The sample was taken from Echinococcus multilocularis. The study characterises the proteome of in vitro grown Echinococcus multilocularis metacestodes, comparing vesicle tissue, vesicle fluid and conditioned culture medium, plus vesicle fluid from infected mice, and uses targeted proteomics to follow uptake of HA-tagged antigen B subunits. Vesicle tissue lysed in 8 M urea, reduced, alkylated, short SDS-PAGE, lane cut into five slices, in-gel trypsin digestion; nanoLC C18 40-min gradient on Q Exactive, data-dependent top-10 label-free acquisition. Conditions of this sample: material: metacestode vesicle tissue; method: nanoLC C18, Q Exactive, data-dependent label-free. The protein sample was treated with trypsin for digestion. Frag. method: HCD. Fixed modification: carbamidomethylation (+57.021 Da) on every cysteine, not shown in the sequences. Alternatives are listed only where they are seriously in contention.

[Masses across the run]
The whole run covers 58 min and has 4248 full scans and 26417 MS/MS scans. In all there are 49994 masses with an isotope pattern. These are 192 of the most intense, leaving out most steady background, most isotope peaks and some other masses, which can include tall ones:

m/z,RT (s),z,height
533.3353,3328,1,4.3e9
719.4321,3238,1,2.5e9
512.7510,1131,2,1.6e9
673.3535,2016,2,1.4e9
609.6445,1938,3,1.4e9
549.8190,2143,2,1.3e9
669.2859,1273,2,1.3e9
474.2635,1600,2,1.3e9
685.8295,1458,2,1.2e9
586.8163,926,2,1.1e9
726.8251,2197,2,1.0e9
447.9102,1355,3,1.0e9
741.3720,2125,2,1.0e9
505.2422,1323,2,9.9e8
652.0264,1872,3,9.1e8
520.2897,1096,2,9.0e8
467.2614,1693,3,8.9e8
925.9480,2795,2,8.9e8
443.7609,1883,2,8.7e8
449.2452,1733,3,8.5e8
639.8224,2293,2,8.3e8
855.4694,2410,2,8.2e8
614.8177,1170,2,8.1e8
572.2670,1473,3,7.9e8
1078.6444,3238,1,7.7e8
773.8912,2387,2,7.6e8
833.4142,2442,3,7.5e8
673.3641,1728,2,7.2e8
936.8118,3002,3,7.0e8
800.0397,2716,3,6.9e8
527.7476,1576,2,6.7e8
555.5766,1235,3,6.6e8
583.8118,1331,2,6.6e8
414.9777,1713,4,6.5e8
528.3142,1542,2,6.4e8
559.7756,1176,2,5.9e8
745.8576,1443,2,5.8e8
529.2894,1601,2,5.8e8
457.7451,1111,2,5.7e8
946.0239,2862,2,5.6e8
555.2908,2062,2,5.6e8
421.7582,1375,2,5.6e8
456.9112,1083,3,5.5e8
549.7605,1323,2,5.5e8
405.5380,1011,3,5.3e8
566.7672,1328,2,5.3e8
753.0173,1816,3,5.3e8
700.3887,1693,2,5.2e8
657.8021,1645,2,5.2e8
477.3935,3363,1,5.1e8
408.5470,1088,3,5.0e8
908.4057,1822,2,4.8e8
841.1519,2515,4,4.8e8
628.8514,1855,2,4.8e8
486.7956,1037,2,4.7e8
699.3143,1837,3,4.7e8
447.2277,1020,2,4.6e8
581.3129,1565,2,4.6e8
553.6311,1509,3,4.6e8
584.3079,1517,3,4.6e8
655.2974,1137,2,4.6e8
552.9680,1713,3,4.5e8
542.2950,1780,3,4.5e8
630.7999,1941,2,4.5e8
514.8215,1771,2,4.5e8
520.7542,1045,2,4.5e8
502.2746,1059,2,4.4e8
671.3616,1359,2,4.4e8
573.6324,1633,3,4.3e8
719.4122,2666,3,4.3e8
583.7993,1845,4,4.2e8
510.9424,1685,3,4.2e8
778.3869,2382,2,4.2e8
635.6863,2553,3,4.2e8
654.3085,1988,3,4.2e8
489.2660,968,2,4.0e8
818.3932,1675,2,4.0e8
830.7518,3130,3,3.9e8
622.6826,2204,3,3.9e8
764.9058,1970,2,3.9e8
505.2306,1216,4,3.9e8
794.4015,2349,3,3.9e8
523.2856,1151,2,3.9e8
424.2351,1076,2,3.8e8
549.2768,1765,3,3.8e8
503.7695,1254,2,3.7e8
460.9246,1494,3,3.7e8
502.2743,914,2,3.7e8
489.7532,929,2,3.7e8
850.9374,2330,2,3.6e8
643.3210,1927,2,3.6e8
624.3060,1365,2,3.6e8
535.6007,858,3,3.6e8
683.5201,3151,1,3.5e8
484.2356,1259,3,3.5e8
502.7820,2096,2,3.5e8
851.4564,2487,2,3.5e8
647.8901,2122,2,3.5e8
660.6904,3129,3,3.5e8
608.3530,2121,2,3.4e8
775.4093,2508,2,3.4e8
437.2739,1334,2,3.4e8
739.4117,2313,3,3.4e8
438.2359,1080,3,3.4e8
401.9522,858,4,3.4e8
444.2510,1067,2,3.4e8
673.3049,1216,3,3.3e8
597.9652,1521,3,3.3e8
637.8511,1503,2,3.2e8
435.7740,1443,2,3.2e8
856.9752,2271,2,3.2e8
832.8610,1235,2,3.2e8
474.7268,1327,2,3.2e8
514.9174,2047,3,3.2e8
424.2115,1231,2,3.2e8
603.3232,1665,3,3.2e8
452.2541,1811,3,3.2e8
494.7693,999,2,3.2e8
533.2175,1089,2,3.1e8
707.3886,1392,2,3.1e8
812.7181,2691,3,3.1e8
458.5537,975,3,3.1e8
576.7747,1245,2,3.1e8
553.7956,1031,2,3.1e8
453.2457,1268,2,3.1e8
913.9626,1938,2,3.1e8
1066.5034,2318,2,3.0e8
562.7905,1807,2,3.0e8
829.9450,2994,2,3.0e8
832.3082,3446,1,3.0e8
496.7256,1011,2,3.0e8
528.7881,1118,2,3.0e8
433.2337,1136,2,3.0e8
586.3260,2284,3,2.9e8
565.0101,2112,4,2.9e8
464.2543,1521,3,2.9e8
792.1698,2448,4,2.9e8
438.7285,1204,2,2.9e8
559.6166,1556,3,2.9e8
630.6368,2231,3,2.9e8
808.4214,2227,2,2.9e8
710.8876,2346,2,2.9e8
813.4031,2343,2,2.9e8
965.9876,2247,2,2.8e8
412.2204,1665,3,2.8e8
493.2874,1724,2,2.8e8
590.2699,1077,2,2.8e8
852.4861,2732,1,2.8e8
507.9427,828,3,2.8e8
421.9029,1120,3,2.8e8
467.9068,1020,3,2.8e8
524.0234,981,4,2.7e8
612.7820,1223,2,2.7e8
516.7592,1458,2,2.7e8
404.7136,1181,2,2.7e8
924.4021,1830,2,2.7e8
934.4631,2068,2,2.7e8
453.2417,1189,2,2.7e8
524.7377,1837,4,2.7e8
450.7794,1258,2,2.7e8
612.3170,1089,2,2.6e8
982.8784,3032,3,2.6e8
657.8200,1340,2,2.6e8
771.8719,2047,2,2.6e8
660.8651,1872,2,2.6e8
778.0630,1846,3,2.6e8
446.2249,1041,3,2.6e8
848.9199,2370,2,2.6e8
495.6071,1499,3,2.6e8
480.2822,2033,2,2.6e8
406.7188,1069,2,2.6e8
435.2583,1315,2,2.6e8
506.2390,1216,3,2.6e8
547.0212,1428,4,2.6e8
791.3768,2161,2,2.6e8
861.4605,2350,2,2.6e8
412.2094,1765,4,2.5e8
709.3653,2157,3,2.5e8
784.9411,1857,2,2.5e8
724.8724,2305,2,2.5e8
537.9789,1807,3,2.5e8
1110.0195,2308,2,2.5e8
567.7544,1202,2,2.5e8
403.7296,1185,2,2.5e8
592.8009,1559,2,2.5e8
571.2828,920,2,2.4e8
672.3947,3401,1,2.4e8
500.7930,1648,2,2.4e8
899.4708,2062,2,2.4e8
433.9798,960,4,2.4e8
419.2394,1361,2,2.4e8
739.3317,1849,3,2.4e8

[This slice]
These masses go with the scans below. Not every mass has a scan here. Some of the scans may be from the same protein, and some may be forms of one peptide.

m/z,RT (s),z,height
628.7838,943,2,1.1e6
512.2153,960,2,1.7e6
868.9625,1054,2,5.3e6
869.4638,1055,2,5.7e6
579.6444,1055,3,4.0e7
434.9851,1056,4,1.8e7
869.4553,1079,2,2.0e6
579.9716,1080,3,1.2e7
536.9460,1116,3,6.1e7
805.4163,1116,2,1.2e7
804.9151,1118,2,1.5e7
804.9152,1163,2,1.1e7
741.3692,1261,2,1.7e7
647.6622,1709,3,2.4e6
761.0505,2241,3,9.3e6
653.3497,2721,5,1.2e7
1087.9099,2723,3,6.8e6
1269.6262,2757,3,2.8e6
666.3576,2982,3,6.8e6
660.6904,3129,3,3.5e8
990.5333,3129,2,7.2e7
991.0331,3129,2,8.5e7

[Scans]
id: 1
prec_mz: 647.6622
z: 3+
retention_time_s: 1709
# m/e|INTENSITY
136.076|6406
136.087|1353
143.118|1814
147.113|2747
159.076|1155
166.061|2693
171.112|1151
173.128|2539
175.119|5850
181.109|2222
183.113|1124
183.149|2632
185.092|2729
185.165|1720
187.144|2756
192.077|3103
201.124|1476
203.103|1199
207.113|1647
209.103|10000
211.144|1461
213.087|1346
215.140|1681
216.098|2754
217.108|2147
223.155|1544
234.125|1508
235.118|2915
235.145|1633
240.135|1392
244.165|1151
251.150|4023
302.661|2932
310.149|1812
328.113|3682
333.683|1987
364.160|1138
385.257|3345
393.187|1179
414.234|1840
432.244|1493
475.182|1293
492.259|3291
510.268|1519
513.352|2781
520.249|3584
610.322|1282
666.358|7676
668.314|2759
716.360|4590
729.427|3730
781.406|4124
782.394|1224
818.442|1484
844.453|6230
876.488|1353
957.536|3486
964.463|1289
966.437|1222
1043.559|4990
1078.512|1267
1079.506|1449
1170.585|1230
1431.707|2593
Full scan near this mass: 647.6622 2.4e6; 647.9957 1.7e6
Assignments: 175.119 (y1) | 385.257 (y3) | 513.352 (y4) | 729.427 (y6) | 844.453 (y7) | 957.536 (y8) | 610.322 (y10^2) | 1431.707 (y12) | 716.360 (y12^2) | 209.103 (b2) | 310.149 (b3) | 510.268 (b5) | 393.187 (b4-H2O) | 492.259 (b5-H2O) | 966.437 (b9-H2O) | 181.109 (a2) | 328.113 (internal PDD) | 475.182 (internal PDDF)
Possible identities:
1) AHTTVPDDFLDSEKPIR, high, 99%
Protein: Suppressor of hairy wing (EmuJ_000395300, A0A068XWN1)

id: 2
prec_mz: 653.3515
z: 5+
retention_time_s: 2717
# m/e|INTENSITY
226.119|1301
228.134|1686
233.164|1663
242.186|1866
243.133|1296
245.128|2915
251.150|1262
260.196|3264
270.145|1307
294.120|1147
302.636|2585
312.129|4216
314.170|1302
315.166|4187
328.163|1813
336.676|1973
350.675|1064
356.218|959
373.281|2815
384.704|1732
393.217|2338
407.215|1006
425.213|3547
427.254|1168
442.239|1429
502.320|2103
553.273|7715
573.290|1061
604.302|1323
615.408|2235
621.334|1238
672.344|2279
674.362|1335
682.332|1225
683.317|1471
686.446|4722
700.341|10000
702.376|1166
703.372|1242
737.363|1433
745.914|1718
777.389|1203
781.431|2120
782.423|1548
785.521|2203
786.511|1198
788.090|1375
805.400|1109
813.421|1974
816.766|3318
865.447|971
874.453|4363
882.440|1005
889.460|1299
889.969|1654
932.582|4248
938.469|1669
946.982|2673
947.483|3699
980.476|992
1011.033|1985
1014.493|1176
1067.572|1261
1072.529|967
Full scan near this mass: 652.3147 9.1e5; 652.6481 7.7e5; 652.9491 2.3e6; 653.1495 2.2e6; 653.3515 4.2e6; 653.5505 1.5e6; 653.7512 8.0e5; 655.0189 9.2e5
Assignments: 260.196 (y2) | 373.281 (y3) | 502.320 (y4) | 615.408 (y5) | 686.446 (y6) | 785.521 (y7) | 932.582 (y8) | 745.914 (y13^2) | 781.431 (y14^2) | 889.460 (y16^2) | 946.982 (y17^2) | 1011.033 (y18^2) | 674.362 (y18^3) | 1067.572 (y19^2) | 816.766 (y22^3) | 312.129 (b3) | 425.213 (b4) | 553.273 (b5) | 700.341 (b6) | 350.675 (b6^2) | 813.421 (b7) | 407.215 (b7^2) | 1014.493 (b9) | 242.186 (y2-H2O) | 938.469 (y17-NH3^2) | 294.120 (b3-H2O) | 682.332 (b6-H2O) | 683.317 (b6-NH3) | 882.440 (b8-H2O) | 777.389 (b14-NH3^2) | 672.344 (a6) | 228.134 (internal NI) | 243.133 (internal LE) | 251.150 (internal HL) | 314.170 (internal ALE) | 315.166 (internal LSN) | 356.218 (internal LEL) | 427.254 (internal ALEL) | 889.969 (y16^2+i) | 947.483 (y17^2+i)
Possible identities:
1) SSHLQFLSNILKDSEASNNDKFVALELLK via the M+2 peak, high, 99%
Protein: fumarate hydratase (EmuJ_000256500, A0A087W2H9)

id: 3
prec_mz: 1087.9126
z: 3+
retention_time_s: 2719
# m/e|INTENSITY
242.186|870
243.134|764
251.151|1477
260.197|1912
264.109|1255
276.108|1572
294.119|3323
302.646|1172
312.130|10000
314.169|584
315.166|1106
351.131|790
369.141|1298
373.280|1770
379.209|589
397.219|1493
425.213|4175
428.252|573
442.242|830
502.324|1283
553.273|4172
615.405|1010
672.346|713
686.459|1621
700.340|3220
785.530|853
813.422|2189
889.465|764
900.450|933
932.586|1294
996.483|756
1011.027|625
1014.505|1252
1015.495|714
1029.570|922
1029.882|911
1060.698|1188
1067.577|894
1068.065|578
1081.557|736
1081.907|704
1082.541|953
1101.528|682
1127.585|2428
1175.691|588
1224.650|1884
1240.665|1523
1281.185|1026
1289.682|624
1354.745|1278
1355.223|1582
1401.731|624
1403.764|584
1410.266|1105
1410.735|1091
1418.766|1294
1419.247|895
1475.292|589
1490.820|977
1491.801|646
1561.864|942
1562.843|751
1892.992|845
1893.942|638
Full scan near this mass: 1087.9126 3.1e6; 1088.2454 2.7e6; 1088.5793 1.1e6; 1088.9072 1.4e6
Assignments: 260.197 (y2) | 373.280 (y3) | 502.324 (y4) | 615.405 (y5) | 932.586 (y8) | 1175.691 (y10) | 1403.764 (y12) | 1490.820 (y13) | 1561.864 (y14) | 889.465 (y16^2) | 1892.992 (y17) | 1011.027 (y18^2) | 1067.577 (y19^2) | 1224.650 (y22^2) | 1281.185 (y23^2) | 1354.745 (y24^2) | 1418.766 (y25^2) | 1475.292 (y26^2) | 312.130 (b3) | 425.213 (b4) | 553.273 (b5) | 700.340 (b6) | 813.422 (b7) | 900.450 (b8) | 1014.505 (b9) | 1127.585 (b10) | 1240.665 (b11) | 242.186 (y2-H2O) | 1410.266 (y25-NH3^2) | 294.119 (b3-H2O) | 996.483 (b9-H2O) | 397.219 (a4) | 672.346 (a6) | 1081.557 (precursor-H2O^3) | 1081.907 (precursor-NH3^3) | 243.134 (internal LE) | 251.151 (internal HL) | 314.169 (internal ALE) | 315.166 (internal LSN) | 379.209 (internal HLQ) | 428.252 (internal LSNI)
Possible identities:
1) SSHLQFLSNILKDSEASNNDKFVALELLK via the M+1 peak, high, 99%
Protein: fumarate hydratase (EmuJ_000256500, A0A087W2H9)

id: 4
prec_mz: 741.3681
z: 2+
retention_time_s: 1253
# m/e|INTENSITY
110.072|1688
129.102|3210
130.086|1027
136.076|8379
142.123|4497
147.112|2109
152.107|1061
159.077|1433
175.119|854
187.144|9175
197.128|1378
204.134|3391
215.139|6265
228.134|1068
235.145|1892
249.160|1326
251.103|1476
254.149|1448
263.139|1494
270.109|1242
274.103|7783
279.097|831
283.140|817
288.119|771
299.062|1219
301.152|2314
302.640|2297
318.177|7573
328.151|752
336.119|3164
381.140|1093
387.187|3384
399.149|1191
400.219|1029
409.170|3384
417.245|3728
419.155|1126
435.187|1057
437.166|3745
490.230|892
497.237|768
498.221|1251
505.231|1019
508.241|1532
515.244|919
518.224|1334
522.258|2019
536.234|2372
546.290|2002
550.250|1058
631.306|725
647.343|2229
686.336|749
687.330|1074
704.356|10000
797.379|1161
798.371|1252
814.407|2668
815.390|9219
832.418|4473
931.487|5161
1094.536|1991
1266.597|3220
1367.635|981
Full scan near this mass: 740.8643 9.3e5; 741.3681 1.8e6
Assignments: 147.112 (y1) | 204.134 (y2) | 318.177 (y3) | 417.245 (y4) | 546.290 (y5) | 647.343 (y6) | 704.356 (y7) | 832.418 (y8) | 931.487 (y9) | 1094.536 (y10) | 1266.597 (y12) | 1367.635 (y13) | 215.139 (b2) | 387.187 (b4) | 550.250 (b5) | 129.102 (y1-H2O) | 130.086 (y1-NH3) | 301.152 (y3-NH3) | 400.219 (y4-NH3) | 686.336 (y7-H2O) | 687.330 (y7-NH3) | 814.407 (y8-H2O) | 815.390 (y8-NH3) | 197.128 (b2-H2O) | 254.149 (b3-H2O) | 631.306 (b6-H2O) | 187.144 (a2) | 522.258 (a5) | 159.077 (internal TG) | 228.134 (internal VQ) | 235.145 (internal YV-CO) | 251.103 (internal DY-CO) | 263.139 (internal YV) | 270.109 (internal GTE-H2O) | 274.103 (internal TGD) | 279.097 (internal DY) | 288.119 (internal GTE) | 336.119 (internal GDY) | 435.187 (internal GDYV) | 437.166 (internal TGDY) | 136.076 (Y immonium)
Possible identities:
1) ITGDYVQGTEVNGK via the M+1 peak, high, 99%
Protein: fumarate hydratase (EmuJ_000256500, A0A087W2H9)

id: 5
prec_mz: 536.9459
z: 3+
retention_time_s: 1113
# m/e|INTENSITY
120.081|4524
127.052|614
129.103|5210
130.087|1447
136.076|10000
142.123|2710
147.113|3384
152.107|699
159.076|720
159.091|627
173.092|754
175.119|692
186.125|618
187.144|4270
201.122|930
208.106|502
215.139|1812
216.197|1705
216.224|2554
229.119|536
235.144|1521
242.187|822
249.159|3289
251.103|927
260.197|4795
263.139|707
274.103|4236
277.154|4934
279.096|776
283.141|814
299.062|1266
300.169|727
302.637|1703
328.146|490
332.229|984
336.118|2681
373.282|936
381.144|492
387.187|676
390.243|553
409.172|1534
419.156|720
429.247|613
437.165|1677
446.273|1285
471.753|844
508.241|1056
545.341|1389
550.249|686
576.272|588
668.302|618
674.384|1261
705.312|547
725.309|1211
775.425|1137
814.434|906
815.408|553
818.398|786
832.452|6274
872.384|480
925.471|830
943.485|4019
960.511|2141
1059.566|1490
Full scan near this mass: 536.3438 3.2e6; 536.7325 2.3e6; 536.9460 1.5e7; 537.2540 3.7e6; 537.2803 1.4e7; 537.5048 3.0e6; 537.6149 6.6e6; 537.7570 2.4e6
Assignments: 147.113 (y1) | 332.229 (y3) | 446.273 (y4) | 545.341 (y5) | 674.384 (y6) | 775.425 (y7) | 832.452 (y8) | 960.511 (y9) | 215.139 (b2) | 387.187 (b4) | 550.249 (b5) | 129.103 (y1-H2O) | 130.087 (y1-NH3) | 429.247 (y4-NH3) | 814.434 (y8-H2O) | 943.485 (y9-NH3) | 471.753 (y9-H2O^2) | 187.144 (a2) | 159.076 (internal TG) | 186.125 (internal GK) | 201.122 (internal EV-CO) | 229.119 (internal EV) | 235.144 (internal YV-CO) | 251.103 (internal DY-CO) | 263.139 (internal YV) | 274.103 (internal TGD) | 279.096 (internal DY) | 300.169 (internal NGK) | 336.118 (internal GDY) | 437.165 (internal TGDY) | 136.076 (Y immonium)
Possible identities:
1) ITGDYVQGTEVNGKK, high, 99%
Protein: fumarate hydratase (EmuJ_000256500, A0A087W2H9)

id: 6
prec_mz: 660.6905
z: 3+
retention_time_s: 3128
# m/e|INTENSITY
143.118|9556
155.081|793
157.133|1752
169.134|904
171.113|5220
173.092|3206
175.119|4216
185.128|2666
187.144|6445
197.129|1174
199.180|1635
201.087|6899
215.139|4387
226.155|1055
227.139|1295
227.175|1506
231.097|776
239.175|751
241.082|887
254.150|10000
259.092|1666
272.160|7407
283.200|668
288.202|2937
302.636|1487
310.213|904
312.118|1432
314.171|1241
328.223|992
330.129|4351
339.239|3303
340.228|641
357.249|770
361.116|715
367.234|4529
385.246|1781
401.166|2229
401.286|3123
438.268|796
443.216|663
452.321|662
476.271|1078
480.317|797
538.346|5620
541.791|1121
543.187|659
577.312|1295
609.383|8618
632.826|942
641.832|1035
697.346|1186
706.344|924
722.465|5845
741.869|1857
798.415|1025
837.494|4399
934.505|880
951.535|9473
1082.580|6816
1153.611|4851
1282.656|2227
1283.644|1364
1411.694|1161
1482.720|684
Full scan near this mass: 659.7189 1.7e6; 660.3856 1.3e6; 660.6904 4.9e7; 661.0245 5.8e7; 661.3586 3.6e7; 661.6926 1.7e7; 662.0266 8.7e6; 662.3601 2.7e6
Assignments: 175.119 (y1) | 288.202 (y2) | 401.286 (y3) | 538.346 (y4) | 609.383 (y5) | 722.465 (y6) | 837.494 (y7) | 951.535 (y8) | 476.271 (y8^2) | 1082.580 (y9) | 541.791 (y9^2) | 1153.611 (y10) | 577.312 (y10^2) | 1282.656 (y11) | 641.832 (y11^2) | 1411.694 (y12) | 741.869 (y13^2) | 798.415 (y14^2) | 171.113 (b2) | 272.160 (b3) | 385.246 (b4) | 934.505 (y8-NH3) | 632.826 (y11-H2O^2) | 697.346 (y12-H2O^2) | 254.150 (b3-H2O) | 367.234 (b4-H2O) | 480.317 (b5-H2O) | 143.118 (a2) | 357.249 (a4) | 157.133 (internal LA-CO) | 173.092 (internal AE-CO) | 185.128 (internal LA) | 187.144 (internal LT-CO) | 197.129 (internal LT-H2O) | 199.180 (internal LL-CO) | 201.087 (internal AE) | 215.139 (internal LT) | 227.175 (internal LL) | 231.097 (internal EE-CO) | 241.082 (internal EE-H2O) | 259.092 (internal EE) | 310.213 (internal LTL-H2O) | 312.118 (internal AEE-H2O) | 314.171 (internal LAE) | 328.223 (internal LTL) | 330.129 (internal AEE) | 361.116 (internal MND) | 401.166 (internal AEEA) | 443.216 (internal LAEE)
Possible identities:
1) GLTLLAEEAMNDIAHLLR, high, 99%
Protein: fumarate hydratase (EmuJ_000256500, A0A087W2H9)

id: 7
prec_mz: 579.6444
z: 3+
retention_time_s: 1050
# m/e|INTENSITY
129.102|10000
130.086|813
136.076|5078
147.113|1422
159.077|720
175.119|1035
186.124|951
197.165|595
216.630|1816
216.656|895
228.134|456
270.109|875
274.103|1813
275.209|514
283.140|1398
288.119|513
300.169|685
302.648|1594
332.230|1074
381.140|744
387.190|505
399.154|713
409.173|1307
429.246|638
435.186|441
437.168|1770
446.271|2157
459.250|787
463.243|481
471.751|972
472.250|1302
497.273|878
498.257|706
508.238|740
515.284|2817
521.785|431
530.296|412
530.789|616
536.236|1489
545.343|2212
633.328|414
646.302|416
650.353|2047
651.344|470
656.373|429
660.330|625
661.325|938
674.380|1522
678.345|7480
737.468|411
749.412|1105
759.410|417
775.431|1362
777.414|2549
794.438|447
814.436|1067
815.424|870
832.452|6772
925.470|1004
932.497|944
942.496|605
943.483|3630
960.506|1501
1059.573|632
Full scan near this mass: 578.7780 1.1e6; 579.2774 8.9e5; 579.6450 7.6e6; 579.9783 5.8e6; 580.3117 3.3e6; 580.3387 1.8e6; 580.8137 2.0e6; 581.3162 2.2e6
Compared with scan 5, the neutral mass is about 128.10 Da heavier. Shared peaks include that scan's y1, y3, y4, y5, y6, y7, y8 and y9. Moved by the same mass: scan 5's b4 to 515.284 (b5 here), b5 to 678.345 (b6 here).
Assignments: 147.113 (y1) | 275.209 (y2) | 332.230 (y3) | 446.271 (y4) | 545.343 (y5) | 674.380 (y6) | 775.431 (y7) | 832.452 (y8) | 960.506 (y9) | 1059.573 (y10) | 530.296 (y10^2) | 515.284 (b5) | 678.345 (b6) | 777.414 (b7) | 129.102 (y1-H2O) | 130.086 (y1-NH3) | 429.246 (y4-NH3) | 656.373 (y6-H2O) | 814.436 (y8-H2O) | 815.424 (y8-NH3) | 942.496 (y9-H2O) | 943.483 (y9-NH3) | 471.751 (y9-H2O^2) | 472.250 (y9-NH3^2) | 521.785 (y10-NH3^2) | 497.273 (b5-H2O) | 498.257 (b5-NH3) | 660.330 (b6-H2O) | 661.325 (b6-NH3) | 759.410 (b7-H2O) | 650.353 (a6) | 159.077 (internal TG) | 186.124 (internal GK) | 228.134 (internal VQ) | 270.109 (internal GTE-H2O) | 274.103 (internal TGD) | 288.119 (internal GTE) | 300.169 (internal NGK) | 387.190 (internal ITGD) | 435.186 (internal GDYV) | 437.168 (internal TGDY) | 136.076 (Y immonium)
Possible identities:
1) KITGDYVQGTEVNGKK, high, 99%
Protein: fumarate hydratase (EmuJ_000256500, A0A087W2H9)

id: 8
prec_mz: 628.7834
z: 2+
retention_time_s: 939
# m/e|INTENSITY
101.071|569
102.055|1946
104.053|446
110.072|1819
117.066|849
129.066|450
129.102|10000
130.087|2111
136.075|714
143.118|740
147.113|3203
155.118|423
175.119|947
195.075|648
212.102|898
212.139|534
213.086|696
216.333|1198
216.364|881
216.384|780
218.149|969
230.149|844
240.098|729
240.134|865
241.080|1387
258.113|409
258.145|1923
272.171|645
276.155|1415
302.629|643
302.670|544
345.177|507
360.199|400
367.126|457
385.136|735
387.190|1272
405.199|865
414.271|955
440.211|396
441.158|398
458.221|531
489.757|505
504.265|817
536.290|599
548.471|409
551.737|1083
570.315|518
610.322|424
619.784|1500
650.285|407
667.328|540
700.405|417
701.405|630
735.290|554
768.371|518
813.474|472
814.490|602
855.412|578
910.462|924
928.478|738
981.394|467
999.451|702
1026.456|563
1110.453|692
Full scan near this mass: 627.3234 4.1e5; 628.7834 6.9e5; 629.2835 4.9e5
Assignments: 147.113 (y1) | 276.155 (y2) | 405.199 (y3) | 504.265 (y4) | 667.328 (y5) | 768.371 (y6) | 855.412 (y7) | 999.451 (y9) | 258.113 (b2) | 1110.453 (b10) | 129.102 (y1-H2O) | 130.087 (y1-NH3) | 258.145 (y2-H2O) | 387.190 (y3-H2O) | 240.098 (b2-H2O) | 241.080 (b2-NH3) | 385.136 (b4-NH3) | 735.290 (b7-H2O) | 101.071 (a1) | 619.784 (precursor-H2O^2) | 102.055 (E immonium) | 136.075 (Y immonium)
Possible identities:
1) QEGSSTYVEEK, high, 99%
Protein: Suppressor of hairy wing (EmuJ_000395300, A0A068XWN1)

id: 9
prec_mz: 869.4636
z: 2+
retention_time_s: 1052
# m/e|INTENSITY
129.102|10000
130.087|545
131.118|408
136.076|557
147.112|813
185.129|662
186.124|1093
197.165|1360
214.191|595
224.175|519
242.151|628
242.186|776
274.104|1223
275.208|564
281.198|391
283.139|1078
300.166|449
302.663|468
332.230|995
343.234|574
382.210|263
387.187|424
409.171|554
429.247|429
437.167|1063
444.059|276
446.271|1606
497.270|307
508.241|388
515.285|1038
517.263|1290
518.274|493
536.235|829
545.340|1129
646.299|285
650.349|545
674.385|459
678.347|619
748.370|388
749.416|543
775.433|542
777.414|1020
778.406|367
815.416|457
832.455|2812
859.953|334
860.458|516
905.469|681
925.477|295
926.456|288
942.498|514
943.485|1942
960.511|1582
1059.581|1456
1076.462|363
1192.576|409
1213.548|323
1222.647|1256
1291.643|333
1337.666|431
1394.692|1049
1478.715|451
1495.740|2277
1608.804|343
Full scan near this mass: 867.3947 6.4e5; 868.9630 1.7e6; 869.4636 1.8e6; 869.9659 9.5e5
Assignments: 147.112 (y1) | 275.208 (y2) | 332.230 (y3) | 446.271 (y4) | 545.340 (y5) | 674.385 (y6) | 775.433 (y7) | 832.455 (y8) | 960.511 (y9) | 1059.581 (y10) | 1222.647 (y11) | 1337.666 (y12) | 1394.692 (y13) | 1495.740 (y14) | 748.370 (y14^2) | 1608.804 (y15) | 242.186 (b2) | 343.234 (b3) | 515.285 (b5) | 678.347 (b6) | 777.414 (b7) | 905.469 (b8) | 1192.576 (b11) | 1291.643 (b12) | 129.102 (y1-H2O) | 130.087 (y1-NH3) | 429.247 (y4-NH3) | 815.416 (y8-NH3) | 942.498 (y9-H2O) | 943.485 (y9-NH3) | 1478.715 (y14-NH3) | 224.175 (b2-H2O) | 497.270 (b5-H2O) | 214.191 (a2) | 650.349 (a6) | 749.416 (a7) | 859.953 (precursor-H2O^2) | 860.458 (precursor-NH3^2) | 186.124 (internal GK) | 274.104 (internal TGD) | 300.166 (internal NGK) | 387.187 (internal ITGD) | 437.167 (internal TGDY) | 136.076 (Y immonium)
Possible identities:
1) KITGDYVQGTEVNGKK via the M+1 peak, high, 99%
Protein: fumarate hydratase (EmuJ_000256500, A0A087W2H9)

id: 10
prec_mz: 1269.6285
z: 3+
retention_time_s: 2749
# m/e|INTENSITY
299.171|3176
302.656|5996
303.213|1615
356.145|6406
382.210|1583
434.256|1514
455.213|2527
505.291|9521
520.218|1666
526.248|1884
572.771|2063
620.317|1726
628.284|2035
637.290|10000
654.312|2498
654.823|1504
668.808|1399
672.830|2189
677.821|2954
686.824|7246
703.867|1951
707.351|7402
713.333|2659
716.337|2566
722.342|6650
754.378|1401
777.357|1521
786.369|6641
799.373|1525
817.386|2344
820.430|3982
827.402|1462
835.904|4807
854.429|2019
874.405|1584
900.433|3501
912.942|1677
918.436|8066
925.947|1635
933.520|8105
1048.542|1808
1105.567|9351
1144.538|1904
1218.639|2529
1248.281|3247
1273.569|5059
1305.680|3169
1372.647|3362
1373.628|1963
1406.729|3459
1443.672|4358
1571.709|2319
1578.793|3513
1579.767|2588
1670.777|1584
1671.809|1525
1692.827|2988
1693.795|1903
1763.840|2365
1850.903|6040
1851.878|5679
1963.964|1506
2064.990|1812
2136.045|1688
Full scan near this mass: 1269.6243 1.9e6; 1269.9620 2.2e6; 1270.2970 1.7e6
Assignments: no ion series assigned
Possible identities: unidentified

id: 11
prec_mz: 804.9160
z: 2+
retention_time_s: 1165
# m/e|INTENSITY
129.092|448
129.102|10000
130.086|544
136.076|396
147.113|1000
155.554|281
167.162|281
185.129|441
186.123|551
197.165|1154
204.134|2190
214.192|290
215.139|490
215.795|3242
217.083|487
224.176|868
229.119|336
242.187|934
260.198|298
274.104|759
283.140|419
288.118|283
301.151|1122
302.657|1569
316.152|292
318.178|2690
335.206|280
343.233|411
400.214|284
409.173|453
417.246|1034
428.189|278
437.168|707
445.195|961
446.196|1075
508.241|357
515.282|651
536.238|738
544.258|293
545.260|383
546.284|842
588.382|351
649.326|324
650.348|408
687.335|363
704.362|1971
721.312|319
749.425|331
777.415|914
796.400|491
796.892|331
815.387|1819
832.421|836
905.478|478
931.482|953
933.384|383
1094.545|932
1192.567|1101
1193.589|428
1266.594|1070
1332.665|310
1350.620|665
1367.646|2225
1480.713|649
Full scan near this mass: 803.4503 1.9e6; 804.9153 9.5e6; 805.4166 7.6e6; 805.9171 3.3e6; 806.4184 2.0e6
Compared with scan 7, the neutral mass is about 128.09 Da lighter. Recurring here: scan 7's b5, b7 and y1. Moved by the same mass: that scan's y3 to 204.134 (y2 here), y4 to 318.178 (y3 here), y5 to 417.246 (y4 here), y6 to 546.284 (y5 here), y8 to 704.362 (y7 here).
Assignments: 147.113 (y1) | 204.134 (y2) | 318.178 (y3) | 417.246 (y4) | 546.284 (y5) | 704.362 (y7) | 832.421 (y8) | 931.482 (y9) | 1094.545 (y10) | 1266.594 (y12) | 1367.646 (y13) | 1480.713 (y14) | 242.187 (b2) | 343.233 (b3) | 515.282 (b5) | 777.415 (b7) | 905.478 (b8) | 129.102 (y1-H2O) | 130.086 (y1-NH3) | 186.123 (y2-H2O) | 301.151 (y3-NH3) | 400.214 (y4-NH3) | 687.335 (y7-NH3) | 815.387 (y8-NH3) | 1350.620 (y13-NH3) | 224.176 (b2-H2O) | 214.192 (a2) | 796.400 (precursor-NH3^2) | 215.139 (internal IT) | 229.119 (internal EV) | 274.104 (internal TGD) | 288.118 (internal GTE) | 437.168 (internal TGDY) | 136.076 (Y immonium)
Possible identities:
1) KITGDYVQGTEVNGK, high, 99%
Protein: fumarate hydratase (EmuJ_000256500, A0A087W2H9)

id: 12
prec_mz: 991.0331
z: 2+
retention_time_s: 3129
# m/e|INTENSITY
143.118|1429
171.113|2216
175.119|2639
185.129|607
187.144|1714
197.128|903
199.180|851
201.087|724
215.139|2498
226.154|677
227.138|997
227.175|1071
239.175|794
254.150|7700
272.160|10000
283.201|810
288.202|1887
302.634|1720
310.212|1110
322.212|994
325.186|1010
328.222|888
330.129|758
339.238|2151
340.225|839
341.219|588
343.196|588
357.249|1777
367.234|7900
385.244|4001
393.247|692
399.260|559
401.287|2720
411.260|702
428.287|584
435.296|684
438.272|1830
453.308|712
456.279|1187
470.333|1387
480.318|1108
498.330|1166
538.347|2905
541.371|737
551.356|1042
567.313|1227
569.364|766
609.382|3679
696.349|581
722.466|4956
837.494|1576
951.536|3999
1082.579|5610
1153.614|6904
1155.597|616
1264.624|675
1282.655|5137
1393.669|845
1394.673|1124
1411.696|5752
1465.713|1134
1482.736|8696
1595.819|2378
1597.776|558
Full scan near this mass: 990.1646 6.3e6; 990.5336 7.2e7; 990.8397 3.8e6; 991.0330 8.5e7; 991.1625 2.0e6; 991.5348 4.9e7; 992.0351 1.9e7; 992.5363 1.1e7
Assignments: 175.119 (y1) | 288.202 (y2) | 401.287 (y3) | 538.347 (y4) | 609.382 (y5) | 722.466 (y6) | 837.494 (y7) | 951.536 (y8) | 1082.579 (y9) | 1153.614 (y10) | 1282.655 (y11) | 1411.696 (y12) | 1482.736 (y13) | 1595.819 (y14) | 171.113 (b2) | 272.160 (b3) | 385.244 (b4) | 498.330 (b5) | 569.364 (b6) | 1394.673 (y12-NH3) | 1465.713 (y13-NH3) | 254.150 (b3-H2O) | 367.234 (b4-H2O) | 480.318 (b5-H2O) | 551.356 (b6-H2O) | 143.118 (a2) | 357.249 (a4) | 470.333 (a5) | 541.371 (a6) | 185.129 (internal LA) | 187.144 (internal LT-CO) | 197.128 (internal LT-H2O) | 199.180 (internal LL-CO) | 201.087 (internal AE) | 215.139 (internal LT) | 227.175 (internal LL) | 310.212 (internal LTL-H2O) | 328.222 (internal LTL) | 330.129 (internal AEE) | 399.260 (internal TLLA)
Possible identities:
1) GLTLLAEEAMNDIAHLLR via the M+1 peak, high, 99%
Protein: fumarate hydratase (EmuJ_000256500, A0A087W2H9)

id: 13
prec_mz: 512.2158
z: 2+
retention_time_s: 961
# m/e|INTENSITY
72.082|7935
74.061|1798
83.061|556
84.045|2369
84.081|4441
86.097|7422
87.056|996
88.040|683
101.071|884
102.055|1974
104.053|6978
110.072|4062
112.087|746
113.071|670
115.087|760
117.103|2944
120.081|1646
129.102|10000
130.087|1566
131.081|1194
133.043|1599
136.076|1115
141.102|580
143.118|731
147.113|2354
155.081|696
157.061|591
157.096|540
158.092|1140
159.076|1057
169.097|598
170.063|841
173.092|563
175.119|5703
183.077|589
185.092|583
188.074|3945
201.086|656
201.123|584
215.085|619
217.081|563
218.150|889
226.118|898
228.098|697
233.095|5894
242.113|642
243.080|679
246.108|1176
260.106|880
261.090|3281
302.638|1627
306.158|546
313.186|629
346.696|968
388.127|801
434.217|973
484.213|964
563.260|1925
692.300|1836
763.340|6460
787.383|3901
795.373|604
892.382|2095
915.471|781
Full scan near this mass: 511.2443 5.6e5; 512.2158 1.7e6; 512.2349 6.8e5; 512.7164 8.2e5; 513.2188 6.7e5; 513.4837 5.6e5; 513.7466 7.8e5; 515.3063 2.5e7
Assignments: 175.119 (y1) | 306.158 (y2) | 434.217 (y3) | 563.260 (y4) | 692.300 (y5) | 763.340 (y6) | 892.382 (y7) | 261.090 (b2) | 158.092 (y1-NH3) | 243.080 (b2-H2O) | 233.095 (a2) | 84.045 (E-H2O immonium) | 101.071 (Q immonium) | 102.055 (E immonium) | 104.053 (M immonium) | 112.087 (R-NH3 immonium)
Possible identities:
1) MEAEEQMR, high, 99%
Protein: Suppressor of hairy wing (EmuJ_000395300, A0A068XWN1)

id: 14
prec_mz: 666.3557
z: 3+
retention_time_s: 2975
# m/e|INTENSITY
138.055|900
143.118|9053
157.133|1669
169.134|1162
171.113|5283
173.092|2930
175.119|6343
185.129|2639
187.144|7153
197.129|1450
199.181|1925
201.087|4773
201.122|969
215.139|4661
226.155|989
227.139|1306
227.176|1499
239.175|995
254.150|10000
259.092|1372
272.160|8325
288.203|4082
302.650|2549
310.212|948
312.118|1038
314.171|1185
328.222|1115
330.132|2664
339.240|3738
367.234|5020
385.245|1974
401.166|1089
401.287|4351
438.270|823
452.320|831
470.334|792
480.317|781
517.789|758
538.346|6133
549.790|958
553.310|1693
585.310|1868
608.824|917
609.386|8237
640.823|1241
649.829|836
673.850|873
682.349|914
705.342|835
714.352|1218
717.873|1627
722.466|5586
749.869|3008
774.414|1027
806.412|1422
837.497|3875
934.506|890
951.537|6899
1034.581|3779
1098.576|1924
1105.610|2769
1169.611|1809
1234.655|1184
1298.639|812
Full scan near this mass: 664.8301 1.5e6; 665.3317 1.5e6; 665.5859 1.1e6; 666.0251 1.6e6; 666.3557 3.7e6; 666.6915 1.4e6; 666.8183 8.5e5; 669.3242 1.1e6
Assignments: 175.119 (y1) | 288.203 (y2) | 401.287 (y3) | 538.346 (y4) | 609.386 (y5) | 722.466 (y6) | 837.497 (y7) | 951.537 (y8) | 1098.576 (y9) | 549.790 (y9^2) | 1169.611 (y10) | 585.310 (y10^2) | 649.829 (y11^2) | 714.352 (y12^2) | 749.869 (y13^2) | 806.412 (y14^2) | 171.113 (b2) | 272.160 (b3) | 385.245 (b4) | 934.506 (y8-NH3) | 1034.581 (y9-CH4SO) | 517.789 (y9-CH4SO^2) | 1105.610 (y10-CH4SO) | 553.310 (y10-CH4SO^2) | 1234.655 (y11-CH4SO) | 640.823 (y11-H2O^2) | 682.349 (y12-CH4SO^2) | 705.342 (y12-H2O^2) | 717.873 (y13-CH4SO^2) | 774.414 (y14-CH4SO^2) | 254.150 (b3-H2O) | 367.234 (b4-H2O) | 480.317 (b5-H2O) | 143.118 (a2) | 157.133 (internal LA-CO) | 173.092 (internal AE-CO) | 185.129 (internal LA) | 187.144 (internal LT-CO) | 197.129 (internal LT-H2O) | 199.181 (internal LL-CO) | 201.087 (internal AE) | 215.139 (internal LT) | 227.176 (internal LL) | 259.092 (internal EE) | 310.212 (internal LTL-H2O) | 312.118 (internal AEE-H2O) | 314.171 (internal LAE) | 328.222 (internal LTL) | 330.132 (internal AEE) | 401.166 (internal AEEA)
Possible identities:
1) GLTLLAEEAM[+15.9949]NDIAHLLR via the M+1 peak, high, 99%
Protein: fumarate hydratase (EmuJ_000256500, A0A087W2H9)

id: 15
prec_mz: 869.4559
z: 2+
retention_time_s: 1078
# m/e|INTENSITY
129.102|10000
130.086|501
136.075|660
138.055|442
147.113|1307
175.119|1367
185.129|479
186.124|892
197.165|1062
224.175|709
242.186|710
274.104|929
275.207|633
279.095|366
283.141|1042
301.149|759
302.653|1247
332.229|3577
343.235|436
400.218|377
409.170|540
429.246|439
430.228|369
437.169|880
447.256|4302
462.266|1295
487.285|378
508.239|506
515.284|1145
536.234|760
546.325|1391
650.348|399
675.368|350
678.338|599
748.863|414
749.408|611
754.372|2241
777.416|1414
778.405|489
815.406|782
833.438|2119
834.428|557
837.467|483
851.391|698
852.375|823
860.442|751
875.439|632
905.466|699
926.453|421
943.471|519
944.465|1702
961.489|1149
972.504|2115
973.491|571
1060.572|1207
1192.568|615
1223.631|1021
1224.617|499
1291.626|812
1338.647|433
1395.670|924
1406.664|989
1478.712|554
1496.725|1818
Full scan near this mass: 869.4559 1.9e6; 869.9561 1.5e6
Compared with scan 7, this peptide measures about 0.99 Da heavier. Recurring here: scan 7's b5, b6, b7, y1, y2 and y3. Moved by the same mass: scan 7's y4 to 447.256, y5 to 546.325, y6 to 675.368, y8 to 833.438, y9 to 961.489.
Assignments: 147.113 (y1) | 275.207 (y2) | 332.229 (y3) | 447.256 (y4) | 546.325 (y5) | 675.368 (y6) | 833.438 (y8) | 961.489 (y9) | 1060.572 (y10) | 1223.631 (y11) | 1338.647 (y12) | 1395.670 (y13) | 1496.725 (y14) | 748.863 (y14^2) | 242.186 (b2) | 343.235 (b3) | 515.284 (b5) | 678.338 (b6) | 777.416 (b7) | 905.466 (b8) | 1192.568 (b11) | 1406.664 (b13) | 129.102 (y1-H2O) | 130.086 (y1-NH3) | 429.246 (y4-H2O) | 430.228 (y4-NH3) | 943.471 (y9-H2O) | 1478.712 (y14-H2O) | 224.175 (b2-H2O) | 944.465 (b9-H2O) | 487.285 (a5) | 650.348 (a6) | 860.442 (precursor-H2O^2) | 186.124 (internal GK) | 274.104 (internal TGD) | 279.095 (internal DY) | 301.149 (internal N[+0.9840]GK) | 400.218 (internal VN[+0.9840]GK) | 437.169 (internal TGDY) | 136.075 (Y immonium)
Possible identities:
1) KITGDYVQGTEVN[+0.9840]GKK, high, 99%
Protein: fumarate hydratase (EmuJ_000256500, A0A087W2H9)

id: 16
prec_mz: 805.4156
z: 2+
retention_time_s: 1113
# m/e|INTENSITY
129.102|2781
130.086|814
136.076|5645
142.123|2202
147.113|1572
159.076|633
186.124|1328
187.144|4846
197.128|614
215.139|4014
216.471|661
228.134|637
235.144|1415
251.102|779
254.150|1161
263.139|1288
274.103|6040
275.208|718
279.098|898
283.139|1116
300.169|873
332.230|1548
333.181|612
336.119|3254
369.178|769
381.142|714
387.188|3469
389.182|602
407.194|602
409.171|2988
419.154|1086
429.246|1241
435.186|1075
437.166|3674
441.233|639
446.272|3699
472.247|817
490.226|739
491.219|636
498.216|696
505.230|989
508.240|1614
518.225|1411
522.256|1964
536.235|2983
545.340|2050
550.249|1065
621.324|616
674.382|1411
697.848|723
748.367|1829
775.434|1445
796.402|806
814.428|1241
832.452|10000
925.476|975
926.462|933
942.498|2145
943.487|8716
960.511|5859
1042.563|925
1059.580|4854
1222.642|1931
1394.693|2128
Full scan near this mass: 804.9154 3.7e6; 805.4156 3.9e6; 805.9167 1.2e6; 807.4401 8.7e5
Assignments: 147.113 (y1) | 275.208 (y2) | 332.230 (y3) | 446.272 (y4) | 545.340 (y5) | 674.382 (y6) | 775.434 (y7) | 832.452 (y8) | 960.511 (y9) | 1059.580 (y10) | 1222.642 (y11) | 1394.693 (y13) | 697.848 (y13^2) | 748.367 (y14^2) | 215.139 (b2) | 387.188 (b4) | 550.249 (b5) | 129.102 (y1-H2O) | 130.086 (y1-NH3) | 429.246 (y4-NH3) | 942.498 (y9-H2O) | 943.487 (y9-NH3) | 472.247 (y9-NH3^2) | 197.128 (b2-H2O) | 254.150 (b3-H2O) | 369.178 (b4-H2O) | 187.144 (a2) | 522.256 (a5) | 796.402 (precursor-NH3^2) | 159.076 (internal TG) | 186.124 (internal GK) | 228.134 (internal VQ) | 235.144 (internal YV-CO) | 251.102 (internal DY-CO) | 263.139 (internal YV) | 274.103 (internal TGD) | 279.098 (internal DY) | 300.169 (internal NGK) | 336.119 (internal GDY) | 435.186 (internal GDYV) | 437.166 (internal TGDY) | 136.076 (Y immonium)
Possible identities:
1) ITGDYVQGTEVNGKK via the M+1 peak, high, 99%
Protein: fumarate hydratase (EmuJ_000256500, A0A087W2H9)

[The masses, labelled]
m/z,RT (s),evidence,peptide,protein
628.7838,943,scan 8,QEGSSTYVEEK,Suppressor of hairy wing (A0A068XWN1)
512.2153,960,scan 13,MEAEEQMR,Suppressor of hairy wing (A0A068XWN1)
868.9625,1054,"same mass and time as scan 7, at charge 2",KITGDYVQGTEVNGKK,fumarate hydratase (A0A087W2H9)
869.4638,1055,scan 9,KITGDYVQGTEVNGKK via the M+1 peak,fumarate hydratase (A0A087W2H9)
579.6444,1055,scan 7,KITGDYVQGTEVNGKK,fumarate hydratase (A0A087W2H9)
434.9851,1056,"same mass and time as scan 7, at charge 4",KITGDYVQGTEVNGKK,fumarate hydratase (A0A087W2H9)
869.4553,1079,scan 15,KITGDYVQGTEVN[+0.9840]GKK,fumarate hydratase (A0A087W2H9)
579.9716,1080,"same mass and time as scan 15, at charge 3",KITGDYVQGTEVN[+0.9840]GKK,fumarate hydratase (A0A087W2H9)
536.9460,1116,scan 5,ITGDYVQGTEVNGKK,fumarate hydratase (A0A087W2H9)
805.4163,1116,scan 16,ITGDYVQGTEVNGKK via the M+1 peak,fumarate hydratase (A0A087W2H9)
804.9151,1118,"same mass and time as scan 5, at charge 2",ITGDYVQGTEVNGKK,fumarate hydratase (A0A087W2H9)
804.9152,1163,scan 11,KITGDYVQGTEVNGK,fumarate hydratase (A0A087W2H9)
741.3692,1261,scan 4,ITGDYVQGTEVNGK via the M+1 peak,fumarate hydratase (A0A087W2H9)
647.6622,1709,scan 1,AHTTVPDDFLDSEKPIR,Suppressor of hairy wing (A0A068XWN1)
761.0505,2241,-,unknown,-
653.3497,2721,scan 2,SSHLQFLSNILKDSEASNNDKFVALELLK via the M+2 peak,fumarate hydratase (A0A087W2H9)
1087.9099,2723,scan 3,SSHLQFLSNILKDSEASNNDKFVALELLK via the M+1 peak,fumarate hydratase (A0A087W2H9)
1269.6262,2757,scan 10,unknown,-
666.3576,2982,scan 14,GLTLLAEEAM[+15.9949]NDIAHLLR via the M+1 peak,fumarate hydratase (A0A087W2H9)
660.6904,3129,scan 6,GLTLLAEEAMNDIAHLLR,fumarate hydratase (A0A087W2H9)
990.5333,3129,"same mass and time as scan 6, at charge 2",GLTLLAEEAMNDIAHLLR,fumarate hydratase (A0A087W2H9)
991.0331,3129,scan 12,GLTLLAEEAMNDIAHLLR via the M+1 peak,fumarate hydratase (A0A087W2H9)

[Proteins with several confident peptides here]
- Scans 1, 8 and 13: 3 peptides of Suppressor of hairy wing (EmuJ_000395300, A0A068XWN1). These scans cover residues 109-125, 223-233 and 781-788 of its 944 residues.
- Scans 2, 3, 4, 5, 6, 7, 9, 11, 12, 14, 15 and 16: 6 peptides of fumarate hydratase (EmuJ_000256500, A0A087W2H9). These scans cover residues 46-61 and 69-115 of its 563 residues.